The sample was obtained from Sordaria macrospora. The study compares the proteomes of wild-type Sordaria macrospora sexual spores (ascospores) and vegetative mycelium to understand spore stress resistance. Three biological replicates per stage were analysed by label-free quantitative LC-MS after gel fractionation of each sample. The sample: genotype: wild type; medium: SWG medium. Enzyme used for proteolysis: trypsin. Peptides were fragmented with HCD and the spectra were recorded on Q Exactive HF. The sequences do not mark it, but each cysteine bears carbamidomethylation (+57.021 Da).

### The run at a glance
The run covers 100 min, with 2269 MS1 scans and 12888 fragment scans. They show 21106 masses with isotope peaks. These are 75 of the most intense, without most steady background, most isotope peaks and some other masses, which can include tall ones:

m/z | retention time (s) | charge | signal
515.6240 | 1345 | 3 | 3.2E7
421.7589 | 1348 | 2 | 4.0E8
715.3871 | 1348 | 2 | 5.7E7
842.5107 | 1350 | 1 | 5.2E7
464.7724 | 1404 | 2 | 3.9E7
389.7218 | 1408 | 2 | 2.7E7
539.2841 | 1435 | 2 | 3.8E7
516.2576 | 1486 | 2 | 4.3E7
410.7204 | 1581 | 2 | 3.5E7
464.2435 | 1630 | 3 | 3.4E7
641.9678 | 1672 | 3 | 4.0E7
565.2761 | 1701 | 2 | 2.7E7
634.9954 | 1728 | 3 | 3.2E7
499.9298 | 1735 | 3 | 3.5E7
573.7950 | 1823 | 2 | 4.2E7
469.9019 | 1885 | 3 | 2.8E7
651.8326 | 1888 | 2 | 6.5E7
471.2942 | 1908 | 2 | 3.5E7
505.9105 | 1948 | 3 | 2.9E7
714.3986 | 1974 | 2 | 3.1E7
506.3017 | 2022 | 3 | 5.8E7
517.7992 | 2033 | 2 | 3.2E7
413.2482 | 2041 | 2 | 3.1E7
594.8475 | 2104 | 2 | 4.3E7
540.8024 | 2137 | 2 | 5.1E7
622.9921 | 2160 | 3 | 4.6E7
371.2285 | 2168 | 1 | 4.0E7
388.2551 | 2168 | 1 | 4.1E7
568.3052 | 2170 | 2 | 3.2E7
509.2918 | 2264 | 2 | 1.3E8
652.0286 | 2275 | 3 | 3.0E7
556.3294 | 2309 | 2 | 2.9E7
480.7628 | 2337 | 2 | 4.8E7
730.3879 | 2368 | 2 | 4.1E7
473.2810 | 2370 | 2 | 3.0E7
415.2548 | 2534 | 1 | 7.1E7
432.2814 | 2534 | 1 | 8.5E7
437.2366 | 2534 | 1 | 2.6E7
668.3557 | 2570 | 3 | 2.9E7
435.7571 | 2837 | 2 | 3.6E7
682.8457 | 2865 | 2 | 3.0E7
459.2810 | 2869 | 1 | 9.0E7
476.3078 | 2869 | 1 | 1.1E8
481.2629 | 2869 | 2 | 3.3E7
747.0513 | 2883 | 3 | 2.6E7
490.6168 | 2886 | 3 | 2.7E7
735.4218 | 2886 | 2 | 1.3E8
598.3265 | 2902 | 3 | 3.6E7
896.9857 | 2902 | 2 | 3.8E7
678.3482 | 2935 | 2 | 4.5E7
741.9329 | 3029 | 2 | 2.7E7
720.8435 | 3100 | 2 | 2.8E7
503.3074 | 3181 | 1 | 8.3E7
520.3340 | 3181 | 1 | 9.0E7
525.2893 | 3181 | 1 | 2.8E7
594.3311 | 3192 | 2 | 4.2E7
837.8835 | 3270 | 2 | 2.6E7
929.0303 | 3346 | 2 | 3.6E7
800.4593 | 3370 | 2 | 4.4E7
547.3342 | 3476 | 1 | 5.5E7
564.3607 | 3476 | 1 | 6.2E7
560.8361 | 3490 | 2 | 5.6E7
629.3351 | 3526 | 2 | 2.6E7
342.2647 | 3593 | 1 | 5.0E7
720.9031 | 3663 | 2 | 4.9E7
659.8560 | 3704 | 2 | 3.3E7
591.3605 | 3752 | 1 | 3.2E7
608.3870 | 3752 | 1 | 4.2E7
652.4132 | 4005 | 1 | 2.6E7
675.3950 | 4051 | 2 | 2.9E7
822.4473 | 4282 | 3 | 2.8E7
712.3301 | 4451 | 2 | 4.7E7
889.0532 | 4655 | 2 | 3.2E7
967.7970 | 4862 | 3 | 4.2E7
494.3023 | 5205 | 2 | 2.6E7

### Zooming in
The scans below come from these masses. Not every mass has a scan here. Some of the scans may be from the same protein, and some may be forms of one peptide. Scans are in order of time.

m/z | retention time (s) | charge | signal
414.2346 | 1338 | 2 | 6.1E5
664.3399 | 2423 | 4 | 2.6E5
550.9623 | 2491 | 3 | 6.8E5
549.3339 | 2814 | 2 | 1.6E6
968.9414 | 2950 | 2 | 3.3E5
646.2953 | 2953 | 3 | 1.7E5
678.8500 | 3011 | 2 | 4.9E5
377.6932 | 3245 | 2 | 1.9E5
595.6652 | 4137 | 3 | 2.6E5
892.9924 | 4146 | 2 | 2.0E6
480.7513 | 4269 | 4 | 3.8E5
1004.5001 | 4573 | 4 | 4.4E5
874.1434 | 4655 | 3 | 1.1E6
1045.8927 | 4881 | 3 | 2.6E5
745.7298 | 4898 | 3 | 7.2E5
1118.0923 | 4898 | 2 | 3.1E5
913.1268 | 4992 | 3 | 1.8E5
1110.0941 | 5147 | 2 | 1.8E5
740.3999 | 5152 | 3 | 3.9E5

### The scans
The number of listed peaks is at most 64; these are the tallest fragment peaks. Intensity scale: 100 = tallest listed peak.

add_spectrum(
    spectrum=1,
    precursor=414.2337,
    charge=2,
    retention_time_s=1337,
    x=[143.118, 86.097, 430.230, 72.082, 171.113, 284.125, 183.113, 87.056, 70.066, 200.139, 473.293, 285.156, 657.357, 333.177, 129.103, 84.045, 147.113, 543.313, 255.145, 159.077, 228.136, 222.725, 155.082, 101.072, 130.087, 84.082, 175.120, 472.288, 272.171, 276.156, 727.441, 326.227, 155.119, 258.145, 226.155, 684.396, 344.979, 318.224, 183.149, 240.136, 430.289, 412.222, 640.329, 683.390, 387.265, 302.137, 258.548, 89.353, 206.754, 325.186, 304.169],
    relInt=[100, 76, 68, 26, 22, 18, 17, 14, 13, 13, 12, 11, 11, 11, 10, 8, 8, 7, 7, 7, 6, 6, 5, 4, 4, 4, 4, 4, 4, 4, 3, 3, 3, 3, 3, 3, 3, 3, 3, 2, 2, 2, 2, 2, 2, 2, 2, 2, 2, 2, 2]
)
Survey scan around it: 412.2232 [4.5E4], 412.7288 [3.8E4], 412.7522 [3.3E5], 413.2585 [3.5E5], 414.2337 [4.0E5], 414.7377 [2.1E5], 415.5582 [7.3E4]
Candidates, best first:
#1 GLNLPGEK (prob. 99%)
Assignments: 147.113 = y1, 276.156 = y2, 333.177 = y3, 430.230 = y4, 543.313 = y5, 657.357 = y6, 171.113 = b2, 285.156 = b3, 129.103 = y1-H2O, 130.087 = y1-NH3, 258.145 = y2-H2O, 412.222 = y4-H2O, 640.329 = y6-NH3, 143.118 = a2, 155.082 = internal PG, 200.139 = internal LN-CO, 228.136 = internal LN, 284.125 = internal PGE, 325.186 = internal NLP, 70.066 = imm(P), 84.045 = imm(E-H2O), 84.082 = imm(K-NH3), 86.097 = imm(L/I), 87.056 = imm(N)

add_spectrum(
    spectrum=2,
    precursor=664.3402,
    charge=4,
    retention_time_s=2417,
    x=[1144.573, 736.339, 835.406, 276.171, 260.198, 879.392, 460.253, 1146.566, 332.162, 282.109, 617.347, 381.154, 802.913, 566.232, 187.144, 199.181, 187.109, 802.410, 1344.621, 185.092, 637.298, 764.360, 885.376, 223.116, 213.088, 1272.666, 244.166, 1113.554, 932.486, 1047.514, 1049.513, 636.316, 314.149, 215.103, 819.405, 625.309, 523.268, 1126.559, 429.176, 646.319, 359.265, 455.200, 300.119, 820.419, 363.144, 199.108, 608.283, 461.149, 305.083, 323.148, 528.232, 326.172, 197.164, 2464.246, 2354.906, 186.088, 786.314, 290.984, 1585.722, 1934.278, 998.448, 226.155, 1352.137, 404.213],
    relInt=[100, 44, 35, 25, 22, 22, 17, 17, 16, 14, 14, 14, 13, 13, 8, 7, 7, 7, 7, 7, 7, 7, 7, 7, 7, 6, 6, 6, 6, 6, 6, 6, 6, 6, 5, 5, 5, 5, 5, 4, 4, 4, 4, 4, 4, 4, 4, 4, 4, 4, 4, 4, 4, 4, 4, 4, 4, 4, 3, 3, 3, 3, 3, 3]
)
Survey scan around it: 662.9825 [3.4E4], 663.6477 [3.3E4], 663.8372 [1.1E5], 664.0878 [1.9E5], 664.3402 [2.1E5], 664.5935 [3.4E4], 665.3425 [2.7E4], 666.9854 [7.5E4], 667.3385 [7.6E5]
Candidates, best first: no reliable match

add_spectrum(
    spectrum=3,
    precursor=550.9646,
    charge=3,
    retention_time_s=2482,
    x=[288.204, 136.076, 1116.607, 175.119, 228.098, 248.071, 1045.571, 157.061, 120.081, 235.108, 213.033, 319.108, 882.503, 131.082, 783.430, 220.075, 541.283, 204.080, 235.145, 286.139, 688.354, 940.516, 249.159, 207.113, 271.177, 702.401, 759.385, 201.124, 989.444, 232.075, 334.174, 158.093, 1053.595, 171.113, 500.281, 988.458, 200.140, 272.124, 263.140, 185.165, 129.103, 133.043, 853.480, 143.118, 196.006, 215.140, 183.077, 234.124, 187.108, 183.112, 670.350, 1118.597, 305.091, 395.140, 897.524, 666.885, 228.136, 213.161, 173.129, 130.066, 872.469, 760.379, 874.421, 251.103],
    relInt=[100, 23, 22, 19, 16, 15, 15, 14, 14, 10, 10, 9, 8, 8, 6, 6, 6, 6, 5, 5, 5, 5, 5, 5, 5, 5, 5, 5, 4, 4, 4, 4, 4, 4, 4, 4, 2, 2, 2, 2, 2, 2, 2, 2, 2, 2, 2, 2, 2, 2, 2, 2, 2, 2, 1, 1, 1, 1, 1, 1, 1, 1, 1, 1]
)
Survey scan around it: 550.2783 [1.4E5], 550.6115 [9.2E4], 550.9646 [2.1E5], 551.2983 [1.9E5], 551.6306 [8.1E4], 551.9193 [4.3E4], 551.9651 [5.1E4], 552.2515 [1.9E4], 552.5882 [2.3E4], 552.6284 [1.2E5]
Candidates, best first:
#1 SCAYVLSTLRPDLR (prob. 70%)
#2 other (prob. 30%)
Assignments: 175.119 = y1, 288.204 = y2, 500.281 = y4, 666.885 = y11²⁺, 702.401 = y12²⁺, 248.071 = b2, 319.108 = b3, 158.093 = y1-NH3, 271.177 = y2-NH3, 940.516 = y8-NH3, 1053.595 = y9-NH3, 220.075 = a2, 173.129 = internal LS-CO, 183.112 = internal LS-H2O, 185.165 = internal VL-CO, 201.124 = internal LS, 204.080 = internal CA-CO, 207.113 = internal AY-CO, 213.161 = internal VL, 215.140 = internal TL, 232.075 = internal CA, 235.108 = internal AY, 235.145 = internal YV-CO, 263.140 = internal YV, 334.174 = internal AYV, 395.140 = internal CAY, 133.043 = imm(C(cam)), 136.076 = imm(Y)

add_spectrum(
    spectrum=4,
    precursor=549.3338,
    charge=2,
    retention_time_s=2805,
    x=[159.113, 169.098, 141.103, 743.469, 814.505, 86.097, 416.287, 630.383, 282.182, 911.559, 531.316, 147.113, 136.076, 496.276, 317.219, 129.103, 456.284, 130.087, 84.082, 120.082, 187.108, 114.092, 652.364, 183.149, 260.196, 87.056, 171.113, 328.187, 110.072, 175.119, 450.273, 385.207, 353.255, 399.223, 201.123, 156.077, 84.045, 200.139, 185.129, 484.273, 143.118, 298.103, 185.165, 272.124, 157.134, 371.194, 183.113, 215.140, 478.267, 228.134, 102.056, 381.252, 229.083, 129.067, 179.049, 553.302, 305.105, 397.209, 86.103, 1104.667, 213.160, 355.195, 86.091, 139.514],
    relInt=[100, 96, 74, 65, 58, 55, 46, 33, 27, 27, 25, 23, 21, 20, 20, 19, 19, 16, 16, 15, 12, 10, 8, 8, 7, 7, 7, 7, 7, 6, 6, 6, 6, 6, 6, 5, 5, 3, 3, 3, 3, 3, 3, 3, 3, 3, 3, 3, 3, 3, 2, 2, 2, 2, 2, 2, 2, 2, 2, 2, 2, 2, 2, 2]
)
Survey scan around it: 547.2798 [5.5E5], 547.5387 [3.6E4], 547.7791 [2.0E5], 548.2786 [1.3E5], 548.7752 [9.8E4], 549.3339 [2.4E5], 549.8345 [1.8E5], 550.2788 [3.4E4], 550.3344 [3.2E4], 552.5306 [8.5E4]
Candidates, best first:
#1 SVPALVDVGLK (prob. 99%)
Assignments: 147.113 = y1, 260.196 = y2, 317.219 = y3, 416.287 = y4, 531.316 = y5, 630.383 = y6, 743.469 = y7, 814.505 = y8, 911.559 = y9, 456.284 = y9²⁺, 187.108 = b2, 355.195 = b4, 129.103 = y1-H2O, 130.087 = y1-NH3, 169.098 = b2-H2O, 450.273 = b5-H2O, 159.113 = a2, 143.118 = internal GL-CO, 157.134 = internal AL-CO, 171.113 = internal GL, 185.129 = internal AL, 185.165 = internal LV-CO, 213.160 = internal LV, 272.124 = internal DVG, 282.182 = internal PAL, 328.187 = internal LVD, 371.194 = internal VDVG, 381.252 = internal VPAL, 385.207 = internal DVGL, 399.223 = internal ALVD, 496.276 = internal PALVD, 84.082 = imm(K-NH3), 86.097 = imm(L/I)

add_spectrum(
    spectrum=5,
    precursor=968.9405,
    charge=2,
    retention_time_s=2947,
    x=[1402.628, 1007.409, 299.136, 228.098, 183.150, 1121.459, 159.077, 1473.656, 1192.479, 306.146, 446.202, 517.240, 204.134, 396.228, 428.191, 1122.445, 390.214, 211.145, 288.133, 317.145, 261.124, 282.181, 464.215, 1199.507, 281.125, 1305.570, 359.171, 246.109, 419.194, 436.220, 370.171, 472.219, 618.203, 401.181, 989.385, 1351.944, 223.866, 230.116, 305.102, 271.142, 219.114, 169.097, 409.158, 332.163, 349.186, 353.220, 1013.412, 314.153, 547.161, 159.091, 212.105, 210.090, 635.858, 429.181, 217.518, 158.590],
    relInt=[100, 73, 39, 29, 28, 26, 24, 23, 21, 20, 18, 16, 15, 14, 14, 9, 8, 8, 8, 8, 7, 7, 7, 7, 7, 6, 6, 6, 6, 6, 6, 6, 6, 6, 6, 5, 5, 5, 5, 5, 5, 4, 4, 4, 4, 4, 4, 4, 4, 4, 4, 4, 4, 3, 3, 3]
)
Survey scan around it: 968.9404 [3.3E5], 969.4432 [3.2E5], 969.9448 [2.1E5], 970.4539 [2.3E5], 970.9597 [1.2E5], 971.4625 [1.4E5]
Candidates, best first:
#1 SASAFAPIANPCECAWGK (prob. 99%)
Assignments: 204.134 = y2, 390.214 = y3, 1007.409 = y8, 1121.459 = y9, 1192.479 = y10, 1305.570 = y11, 1402.628 = y12, 1473.656 = y13, 159.077 = b2, 246.109 = b3, 317.145 = b4, 464.215 = b5, 989.385 = y8-H2O, 228.098 = b3-H2O, 299.136 = b4-H2O, 446.202 = b5-H2O, 517.240 = b6-H2O, 436.220 = a5, 169.097 = internal AP, 183.150 = internal PI-CO, 211.145 = internal PI, 212.105 = internal NP, 219.114 = internal AF, 230.116 = internal ASA, 282.181 = internal API, 288.133 = internal SAF-H2O, 306.146 = internal SAF, 353.220 = internal APIA, 396.228 = internal PIAN, 547.161 = internal PCEC, 618.203 = internal PCECA, 159.091 = imm(W)

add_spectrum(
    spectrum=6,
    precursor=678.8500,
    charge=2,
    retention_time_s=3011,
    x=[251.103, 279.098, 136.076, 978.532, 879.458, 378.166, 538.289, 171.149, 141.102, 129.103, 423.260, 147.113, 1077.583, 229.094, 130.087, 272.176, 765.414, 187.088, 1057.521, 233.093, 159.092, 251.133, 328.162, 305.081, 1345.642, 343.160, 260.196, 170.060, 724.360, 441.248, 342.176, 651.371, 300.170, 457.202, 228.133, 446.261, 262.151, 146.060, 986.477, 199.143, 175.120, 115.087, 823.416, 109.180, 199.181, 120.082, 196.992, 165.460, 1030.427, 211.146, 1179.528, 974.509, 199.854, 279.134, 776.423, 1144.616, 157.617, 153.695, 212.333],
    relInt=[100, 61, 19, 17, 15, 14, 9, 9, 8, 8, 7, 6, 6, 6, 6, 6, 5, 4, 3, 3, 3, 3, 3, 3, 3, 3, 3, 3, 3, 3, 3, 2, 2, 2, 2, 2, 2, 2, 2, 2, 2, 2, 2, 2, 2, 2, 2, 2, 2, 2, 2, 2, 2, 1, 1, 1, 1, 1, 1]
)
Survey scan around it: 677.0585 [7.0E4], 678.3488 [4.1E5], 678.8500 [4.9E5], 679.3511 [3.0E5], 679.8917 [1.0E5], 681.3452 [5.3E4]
Candidates, best first:
#1 IWAYVYDEGLK (prob. 90%)
Assignments: 147.113 = y1, 260.196 = y2, 446.261 = y4, 823.416 = y7, 986.477 = y8, 1057.521 = y9, 300.170 = b2, 129.103 = y1-H2O, 130.087 = y1-NH3, 272.176 = a2, 136.076 = imm(Y), 159.092 = imm(W)
Looks chimeric with: DYVVNNIDYLK, 2+, precursor 678.35. Ions: 279.098 = b2, 378.166 = b3, 423.260 = y3, 538.289 = y4, 651.371 = y5, 765.414 = y6, 879.458 = y7, 978.532 = y8

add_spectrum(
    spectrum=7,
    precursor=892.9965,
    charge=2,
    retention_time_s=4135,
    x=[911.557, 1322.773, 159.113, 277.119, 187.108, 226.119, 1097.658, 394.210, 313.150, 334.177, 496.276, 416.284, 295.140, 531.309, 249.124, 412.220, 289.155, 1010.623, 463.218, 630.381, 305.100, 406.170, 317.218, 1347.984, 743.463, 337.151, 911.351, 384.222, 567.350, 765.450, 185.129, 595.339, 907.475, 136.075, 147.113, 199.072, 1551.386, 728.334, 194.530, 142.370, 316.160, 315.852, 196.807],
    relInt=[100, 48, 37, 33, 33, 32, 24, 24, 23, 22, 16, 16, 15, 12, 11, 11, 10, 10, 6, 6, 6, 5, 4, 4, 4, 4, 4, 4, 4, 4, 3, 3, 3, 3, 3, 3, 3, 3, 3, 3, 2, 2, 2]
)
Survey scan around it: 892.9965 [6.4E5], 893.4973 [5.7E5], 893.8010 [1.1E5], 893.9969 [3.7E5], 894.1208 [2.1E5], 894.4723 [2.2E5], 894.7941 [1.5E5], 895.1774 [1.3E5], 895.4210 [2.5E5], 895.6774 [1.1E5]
Against scan 4, this peptide measures about 687.33 Da heavier. The peaks in common include that scan's b2, y1, y3, y4, y5, y6, y7 and y9.
Candidates, best first:
#1 SVFEPQSVPALVDVGLK (prob. 99%)
Assignments: 147.113 = y1, 317.218 = y3, 416.284 = y4, 531.309 = y5, 630.381 = y6, 743.463 = y7, 911.557 = y9, 1010.623 = y10, 1097.658 = y11, 1322.773 = y13, 187.108 = b2, 334.177 = b3, 463.218 = b4, 316.160 = b3-H2O, 159.113 = a2, 185.129 = internal AL, 226.119 = internal PQ, 249.124 = internal FE-CO, 277.119 = internal FE, 295.140 = internal PQS-H2O, 313.150 = internal PQS, 412.220 = internal PQSV, 496.276 = internal PALVD

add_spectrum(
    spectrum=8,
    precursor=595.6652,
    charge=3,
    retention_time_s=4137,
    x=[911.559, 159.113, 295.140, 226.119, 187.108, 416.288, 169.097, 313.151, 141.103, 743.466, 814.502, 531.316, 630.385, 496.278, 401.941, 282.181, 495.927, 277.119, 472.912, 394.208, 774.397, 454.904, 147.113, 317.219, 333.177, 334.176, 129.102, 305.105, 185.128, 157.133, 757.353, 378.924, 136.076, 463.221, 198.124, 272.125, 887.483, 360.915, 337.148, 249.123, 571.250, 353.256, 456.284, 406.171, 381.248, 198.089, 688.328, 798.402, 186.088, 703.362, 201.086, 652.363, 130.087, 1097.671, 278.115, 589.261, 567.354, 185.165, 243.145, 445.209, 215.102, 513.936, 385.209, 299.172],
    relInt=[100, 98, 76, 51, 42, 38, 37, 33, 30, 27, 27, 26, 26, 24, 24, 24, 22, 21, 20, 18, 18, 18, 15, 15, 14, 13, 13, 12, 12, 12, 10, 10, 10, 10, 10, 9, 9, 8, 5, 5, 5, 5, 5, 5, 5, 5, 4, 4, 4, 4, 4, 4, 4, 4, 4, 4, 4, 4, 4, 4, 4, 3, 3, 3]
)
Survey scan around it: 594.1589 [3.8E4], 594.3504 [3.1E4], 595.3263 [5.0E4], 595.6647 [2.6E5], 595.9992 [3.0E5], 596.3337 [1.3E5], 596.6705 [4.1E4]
Same neutral mass as scan 7, at another charge and at about the same time. Recurring here: scan 7's y1, y3, y4, y5, y6, y7, y9 and y11.
Candidates, best first:
#1 SVFEPQSVPALVDVGLK (prob. 99%)
Assignments: 147.113 = y1, 317.219 = y3, 159.113 = y3²⁺, 416.288 = y4, 531.316 = y5, 630.385 = y6, 743.466 = y7, 814.502 = y8, 911.559 = y9, 456.284 = y9²⁺, 1097.671 = y11, 187.108 = b2, 334.176 = b3, 463.221 = b4, 688.328 = b6, 129.102 = y1-H2O, 130.087 = y1-NH3, 169.097 = b2-H2O, 445.209 = b4-H2O, 757.353 = b7-H2O, 157.133 = internal AL-CO, 185.128 = internal AL, 198.124 = internal PQ-CO, 215.102 = internal VD, 226.119 = internal PQ, 249.123 = internal FE-CO, 272.125 = internal DVG, 277.119 = internal FE, 282.181 = internal PAL, 295.140 = internal PQS-H2O, 313.151 = internal PQS, 381.248 = internal VPAL, 385.209 = internal DVGL, 496.278 = internal PALVD

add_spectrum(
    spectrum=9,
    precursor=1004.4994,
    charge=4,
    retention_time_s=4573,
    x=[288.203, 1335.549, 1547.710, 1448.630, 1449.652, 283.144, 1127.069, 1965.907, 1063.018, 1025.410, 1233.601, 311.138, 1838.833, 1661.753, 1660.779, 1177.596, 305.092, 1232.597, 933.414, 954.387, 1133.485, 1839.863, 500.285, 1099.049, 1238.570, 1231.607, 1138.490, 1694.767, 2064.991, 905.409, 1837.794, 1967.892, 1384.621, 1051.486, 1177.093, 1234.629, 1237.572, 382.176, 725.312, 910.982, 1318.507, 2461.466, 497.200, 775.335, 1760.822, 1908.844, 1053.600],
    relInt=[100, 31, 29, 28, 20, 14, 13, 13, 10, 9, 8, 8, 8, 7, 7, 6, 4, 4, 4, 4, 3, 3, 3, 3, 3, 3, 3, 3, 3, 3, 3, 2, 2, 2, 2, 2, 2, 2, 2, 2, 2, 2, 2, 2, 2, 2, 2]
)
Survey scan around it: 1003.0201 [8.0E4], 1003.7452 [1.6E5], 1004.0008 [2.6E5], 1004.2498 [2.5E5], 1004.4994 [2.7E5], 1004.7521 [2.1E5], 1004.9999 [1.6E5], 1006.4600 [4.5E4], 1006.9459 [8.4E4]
Candidates, best first:
#1 YFADLDAHAESDIVIVGAGSCGLSCAYVLSTLRPDLR as its M+3 isotope (prob. 90%)
Assignments: 288.203 = y2, 500.285 = y4, 910.982 = y16²⁺, 1063.018 = y19²⁺, 1127.069 = y21²⁺, 1234.629 = y35³⁺, 311.138 = b2, 382.176 = b3, 497.200 = b4, 725.312 = b6, 933.414 = b8, 1133.485 = b10, 1335.549 = b12, 1448.630 = b13, 1547.710 = b14, 1660.779 = b15, 1053.600 = y9-NH3, 283.144 = a2, 905.409 = a8, 305.092 = internal GSC

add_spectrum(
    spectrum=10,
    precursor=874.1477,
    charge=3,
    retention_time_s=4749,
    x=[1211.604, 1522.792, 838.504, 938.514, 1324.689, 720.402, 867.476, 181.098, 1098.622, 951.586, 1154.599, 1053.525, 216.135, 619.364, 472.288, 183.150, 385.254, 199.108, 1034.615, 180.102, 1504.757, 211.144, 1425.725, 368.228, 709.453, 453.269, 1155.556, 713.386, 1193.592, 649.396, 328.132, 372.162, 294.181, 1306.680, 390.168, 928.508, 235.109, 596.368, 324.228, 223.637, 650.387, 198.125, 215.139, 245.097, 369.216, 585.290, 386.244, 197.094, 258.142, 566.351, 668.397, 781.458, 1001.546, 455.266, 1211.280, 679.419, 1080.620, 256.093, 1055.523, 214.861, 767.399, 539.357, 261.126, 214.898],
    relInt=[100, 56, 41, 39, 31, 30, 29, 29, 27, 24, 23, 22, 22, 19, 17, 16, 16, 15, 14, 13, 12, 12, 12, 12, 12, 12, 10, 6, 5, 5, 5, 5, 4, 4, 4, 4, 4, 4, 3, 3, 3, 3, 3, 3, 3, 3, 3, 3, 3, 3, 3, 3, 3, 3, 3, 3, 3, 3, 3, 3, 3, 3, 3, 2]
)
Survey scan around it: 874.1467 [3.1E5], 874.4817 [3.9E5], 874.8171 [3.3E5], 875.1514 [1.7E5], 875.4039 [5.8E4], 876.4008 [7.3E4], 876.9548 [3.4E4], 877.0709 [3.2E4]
Candidates, best first:
#1 GLSKPLLELM(ox)PTLGTDAFTFSPIR (prob. 99%)
Assignments: 385.254 = y3, 472.288 = y4, 619.364 = y5, 720.402 = y6, 867.476 = y7, 938.514 = y8, 1053.525 = y9, 1154.599 = y10, 1211.604 = y11, 1324.689 = y12, 1425.725 = y13, 713.386 = y13²⁺, 1522.792 = y14, 258.142 = b3, 386.244 = b4, 596.368 = b6, 709.453 = b7, 838.504 = b8, 951.586 = b9, 1098.622 = b10, 1001.546 = b19²⁺, 455.266 = y4-NH3, 1193.592 = y11-H2O, 1306.680 = y12-H2O, 1504.757 = y14-H2O, 368.228 = b4-H2O, 369.216 = b4-NH3, 1080.620 = b10-H2O, 181.098 = internal PT-H2O, 183.150 = internal PL-CO, 198.125 = internal SK-H2O, 199.108 = internal PT, 211.144 = internal PL, 215.139 = internal TL, 216.135 = internal SK, 235.109 = internal FS, 245.097 = internal M(ox)P, 261.126 = internal LM(ox), 324.228 = internal PLL, 390.168 = internal ELM(ox), 453.269 = internal PLLE, 566.351 = internal PLLEL, 585.290 = internal PTLGTD

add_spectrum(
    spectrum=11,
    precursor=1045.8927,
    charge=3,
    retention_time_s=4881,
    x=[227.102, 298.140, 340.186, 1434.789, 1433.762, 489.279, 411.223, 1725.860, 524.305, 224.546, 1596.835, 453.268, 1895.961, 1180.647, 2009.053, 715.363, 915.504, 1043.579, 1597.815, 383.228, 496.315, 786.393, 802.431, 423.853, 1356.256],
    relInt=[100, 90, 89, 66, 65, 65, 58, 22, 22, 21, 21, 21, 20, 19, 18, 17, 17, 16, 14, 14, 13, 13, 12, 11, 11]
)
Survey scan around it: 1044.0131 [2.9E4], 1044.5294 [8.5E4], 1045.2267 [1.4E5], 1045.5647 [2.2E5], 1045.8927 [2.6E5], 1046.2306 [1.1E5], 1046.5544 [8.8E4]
Candidates, best first:
#1 APEILFDPEIIGLEYPGVHQIVVDSINR as its M+2 isotope (prob. 90%)
Assignments: 489.279 = y4, 802.431 = y7, 915.504 = y8, 1043.579 = y9, 1180.647 = y10, 1433.762 = y13, 1596.835 = y14, 1725.860 = y15, 1895.961 = y17, 2009.053 = y18, 298.140 = b3, 411.223 = b4, 524.305 = b5, 786.393 = b7, 383.228 = a4, 227.102 = internal PE, 340.186 = internal PEI, 453.268 = internal PEIL, 715.363 = internal PEILFD

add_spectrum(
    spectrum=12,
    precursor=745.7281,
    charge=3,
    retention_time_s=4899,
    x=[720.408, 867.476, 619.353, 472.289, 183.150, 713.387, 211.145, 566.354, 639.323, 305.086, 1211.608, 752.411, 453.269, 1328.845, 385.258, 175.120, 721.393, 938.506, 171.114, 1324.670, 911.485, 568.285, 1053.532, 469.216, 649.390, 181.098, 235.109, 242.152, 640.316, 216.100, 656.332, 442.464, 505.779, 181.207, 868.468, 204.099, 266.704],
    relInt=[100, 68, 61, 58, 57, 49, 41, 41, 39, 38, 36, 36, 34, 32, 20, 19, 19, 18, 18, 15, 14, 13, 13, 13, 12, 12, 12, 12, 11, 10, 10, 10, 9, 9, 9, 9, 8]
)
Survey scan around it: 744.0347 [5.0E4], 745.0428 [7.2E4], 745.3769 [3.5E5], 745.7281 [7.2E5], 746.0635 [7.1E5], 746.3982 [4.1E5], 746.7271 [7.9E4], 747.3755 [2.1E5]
Relative to scan 10, this peptide measures about 385.26 Da lighter. Recurring here: scan 10's y4, y5, y6, y7, y8, y9, y11 and y12.
Candidates, best first:
#1 PLLELM(ox)PTLGTDAFTFSPIR (prob. 99%)
Assignments: 175.120 = y1, 385.258 = y3, 472.289 = y4, 619.353 = y5, 720.408 = y6, 867.476 = y7, 938.506 = y8, 1053.532 = y9, 1211.608 = y11, 1324.670 = y12, 211.145 = b2, 453.269 = b4, 566.354 = b5, 713.387 = b6, 911.485 = b8, 649.390 = b6-CH4SO, 183.150 = a2, 171.114 = internal LG, 235.109 = internal FS

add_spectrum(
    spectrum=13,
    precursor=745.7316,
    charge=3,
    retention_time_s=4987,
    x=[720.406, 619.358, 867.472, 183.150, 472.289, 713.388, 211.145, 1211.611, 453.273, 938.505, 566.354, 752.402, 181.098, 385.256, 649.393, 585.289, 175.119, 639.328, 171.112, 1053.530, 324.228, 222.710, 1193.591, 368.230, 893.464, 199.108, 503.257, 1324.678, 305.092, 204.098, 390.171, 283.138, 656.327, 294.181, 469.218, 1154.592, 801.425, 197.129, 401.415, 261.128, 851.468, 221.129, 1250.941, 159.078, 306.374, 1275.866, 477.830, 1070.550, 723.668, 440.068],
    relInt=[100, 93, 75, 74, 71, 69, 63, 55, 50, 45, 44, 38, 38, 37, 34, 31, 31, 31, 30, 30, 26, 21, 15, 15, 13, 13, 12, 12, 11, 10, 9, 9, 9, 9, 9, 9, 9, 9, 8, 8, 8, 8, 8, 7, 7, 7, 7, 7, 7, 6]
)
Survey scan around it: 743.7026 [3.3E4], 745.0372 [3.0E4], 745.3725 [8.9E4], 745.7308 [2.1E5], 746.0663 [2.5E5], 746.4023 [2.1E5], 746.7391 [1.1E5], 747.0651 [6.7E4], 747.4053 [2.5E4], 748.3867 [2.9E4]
The same precursor as scan 12. The peaks in common include scan 12's y4, y5, y6, y7, y8, y9, y11 and y12.
Candidates, best first:
#1 PLLELM(ox)PTLGTDAFTFSPIR (prob. 99%)
Assignments: 175.119 = y1, 385.256 = y3, 472.289 = y4, 619.358 = y5, 720.406 = y6, 867.472 = y7, 938.505 = y8, 1053.530 = y9, 1154.592 = y10, 1211.611 = y11, 1324.678 = y12, 211.145 = b2, 324.228 = b3, 453.273 = b4, 566.354 = b5, 713.388 = b6, 368.230 = y3-NH3, 1193.591 = y11-H2O, 649.393 = b6-CH4SO, 183.150 = a2, 159.078 = internal GT, 171.112 = internal LG, 181.098 = internal PT-H2O, 199.108 = internal PT, 261.128 = internal LM(ox), 390.171 = internal ELM(ox), 503.257 = internal LELM(ox), 585.289 = internal PTLGTD

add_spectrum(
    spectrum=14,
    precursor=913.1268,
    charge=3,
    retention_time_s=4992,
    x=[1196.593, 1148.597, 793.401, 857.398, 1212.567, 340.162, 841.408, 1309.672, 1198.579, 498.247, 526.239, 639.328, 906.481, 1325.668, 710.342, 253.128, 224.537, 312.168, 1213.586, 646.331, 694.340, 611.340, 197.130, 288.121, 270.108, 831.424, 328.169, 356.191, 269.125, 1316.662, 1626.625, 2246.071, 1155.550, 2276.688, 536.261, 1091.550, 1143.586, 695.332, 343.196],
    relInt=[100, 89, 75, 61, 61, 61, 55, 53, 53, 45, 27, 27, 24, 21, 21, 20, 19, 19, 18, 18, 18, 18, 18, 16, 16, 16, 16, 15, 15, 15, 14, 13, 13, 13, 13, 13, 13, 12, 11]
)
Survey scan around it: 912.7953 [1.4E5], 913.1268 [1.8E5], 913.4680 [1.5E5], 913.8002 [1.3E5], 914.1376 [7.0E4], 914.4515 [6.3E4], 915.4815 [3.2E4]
Candidates, best first:
#1 ITM(ox)IEAGVAPGGGAWLGGQLFSAMVMR as its M+1 isotope (prob. 45%)
#2 ITMIEAGVAPGGGAWLGGQLFSAM(ox)VMR as its M+1 isotope (prob. 5%)
#3 ITMIEAGVAPGGGAWLGGQLFSAMVM(ox)R as its M+1 isotope (prob. 5%)
#4 other (prob. 45%)
Too few site-determining ions to place the modification firmly.
Assignments, taking the likeliest candidate: 536.261 = y4, 694.340 = y6, 841.408 = y7, 1196.593 = y11, 1309.672 = y12, 831.424 = b8, 646.331 = y12-H2O²⁺, 197.130 = b2-H2O, 611.340 = b6-CH4SO, 269.125 = internal PGGG, 340.162 = internal PGGGA, 356.191 = internal LGGQ, 526.239 = internal PGGGAW

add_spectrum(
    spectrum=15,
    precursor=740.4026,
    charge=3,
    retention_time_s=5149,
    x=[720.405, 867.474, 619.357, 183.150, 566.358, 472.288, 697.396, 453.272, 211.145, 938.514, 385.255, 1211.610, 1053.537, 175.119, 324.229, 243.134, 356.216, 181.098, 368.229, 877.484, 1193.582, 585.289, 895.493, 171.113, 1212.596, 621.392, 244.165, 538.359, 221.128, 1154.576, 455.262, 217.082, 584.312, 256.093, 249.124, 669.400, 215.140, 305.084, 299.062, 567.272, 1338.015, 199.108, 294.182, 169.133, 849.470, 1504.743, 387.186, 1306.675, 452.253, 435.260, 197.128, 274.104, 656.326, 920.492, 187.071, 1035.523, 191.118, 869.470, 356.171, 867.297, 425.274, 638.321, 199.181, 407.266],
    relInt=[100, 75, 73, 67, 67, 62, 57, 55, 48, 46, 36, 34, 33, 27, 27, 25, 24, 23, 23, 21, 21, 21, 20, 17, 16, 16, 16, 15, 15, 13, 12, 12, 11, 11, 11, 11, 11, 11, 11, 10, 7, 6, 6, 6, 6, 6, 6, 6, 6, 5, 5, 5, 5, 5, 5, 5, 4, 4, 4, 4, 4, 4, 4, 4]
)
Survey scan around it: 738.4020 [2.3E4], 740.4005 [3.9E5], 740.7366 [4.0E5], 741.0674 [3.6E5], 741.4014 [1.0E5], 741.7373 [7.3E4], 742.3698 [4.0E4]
Relative to scan 12, the neutral mass is about 15.98 Da lighter. Shared peaks include that scan's y3, y4, y5, y6, y7, y8, y9 and y11. Shifted by that mass: scan 12's b6 to 697.396, b8 to 895.493.
Candidates, best first:
#1 PLLELMPTLGTDAFTFSPIR (prob. 99%)
Assignments: 175.119 = y1, 385.255 = y3, 472.288 = y4, 619.357 = y5, 720.405 = y6, 867.474 = y7, 938.514 = y8, 1053.537 = y9, 1154.576 = y10, 1211.610 = y11, 211.145 = b2, 324.229 = b3, 453.272 = b4, 566.358 = b5, 697.396 = b6, 895.493 = b8, 368.229 = y3-NH3, 455.262 = y4-NH3, 849.470 = y7-H2O, 920.492 = y8-H2O, 1035.523 = y9-H2O, 1306.675 = y12-H2O, 435.260 = b4-H2O, 877.484 = b8-H2O, 183.150 = a2, 425.274 = a4, 538.359 = a5, 669.400 = a6, 171.113 = internal LG, 181.098 = internal PT-H2O, 187.071 = internal DA, 197.128 = internal TL-H2O, 199.108 = internal PT, 215.140 = internal TL, 217.082 = internal TD, 221.128 = internal FT-CO, 243.134 = internal LE, 249.124 = internal FT, 256.093 = internal GTD-H2O, 274.104 = internal GTD, 356.216 = internal LLE, 387.186 = internal LGTD, 585.289 = internal PTLGTD

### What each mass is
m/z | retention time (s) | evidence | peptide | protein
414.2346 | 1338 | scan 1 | GLNLPGEK | S-formylglutathione hydrolase (A0A8S8ZJR2)
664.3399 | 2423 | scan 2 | unassigned | -
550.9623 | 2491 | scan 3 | SCAYVLSTLRPDLR (uncertain) | Thiazole biosynthetic enzyme (A0A8S8ZIK3), if the peptide is right
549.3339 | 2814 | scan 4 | SVPALVDVGLK | Thiazole biosynthetic enzyme (A0A8S8ZIK3)
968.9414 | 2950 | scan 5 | SASAFAPIANPCECAWGK | S-formylglutathione hydrolase (A0A8S8ZJR2)
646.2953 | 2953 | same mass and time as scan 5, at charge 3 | SASAFAPIANPCECAWGK | S-formylglutathione hydrolase (A0A8S8ZJR2)
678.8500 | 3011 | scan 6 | IWAYVYDEGLK | Actin-like protein (A0A8S8ZSI6)
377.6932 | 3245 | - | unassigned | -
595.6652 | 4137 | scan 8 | SVFEPQSVPALVDVGLK | Thiazole biosynthetic enzyme (A0A8S8ZIK3)
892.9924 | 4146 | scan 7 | SVFEPQSVPALVDVGLK | Thiazole biosynthetic enzyme (A0A8S8ZIK3)
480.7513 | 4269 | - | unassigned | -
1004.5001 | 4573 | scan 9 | YFADLDAHAESDIVIVGAGSCGLSCAYVLSTLRPDLR as its M+3 isotope | Thiazole biosynthetic enzyme (A0A8S8ZIK3)
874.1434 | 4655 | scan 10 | GLSKPLLELM(ox)PTLGTDAFTFSPIR | Thiazole biosynthetic enzyme (A0A8S8ZIK3)
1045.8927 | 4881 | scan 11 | APEILFDPEIIGLEYPGVHQIVVDSINR as its M+2 isotope | Actin-like protein (A0A8S8ZSI6)
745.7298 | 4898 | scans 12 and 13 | PLLELM(ox)PTLGTDAFTFSPIR | Thiazole biosynthetic enzyme (A0A8S8ZIK3)
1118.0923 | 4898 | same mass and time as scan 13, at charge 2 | PLLELM(ox)PTLGTDAFTFSPIR | Thiazole biosynthetic enzyme (A0A8S8ZIK3)
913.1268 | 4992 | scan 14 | ITM(ox)IEAGVAPGGGAWLGGQLFSAMVMR as its M+1 isotope (only a guess) | Thiazole biosynthetic enzyme (A0A8S8ZIK3), if the peptide is right
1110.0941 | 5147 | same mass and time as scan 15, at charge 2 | PLLELMPTLGTDAFTFSPIR | Thiazole biosynthetic enzyme (A0A8S8ZIK3)
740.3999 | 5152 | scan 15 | PLLELMPTLGTDAFTFSPIR | Thiazole biosynthetic enzyme (A0A8S8ZIK3)

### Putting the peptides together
- Scans 1 and 5: 2 peptides of S-formylglutathione hydrolase (SMACR_02251, A0A8S8ZJR2). These scans cover residues 190-197 and 276-293 of its 399 residues.
- Scans 4, 7, 8, 9, 10, 12, 13 and 15: 5 peptides of Thiazole biosynthetic enzyme (SMACR_06409, A0A8S8ZIK3). These scans cover residues 4-20, 37-60 and 72-108 of its 162 residues. Scans 3 and 14 may belong here too.
- Scans 6 and 11: 2 peptides of Actin-like protein (SMACR_07827, A0A8S8ZSI6). These scans cover residues 88-98 and 263-290 of its 380 residues.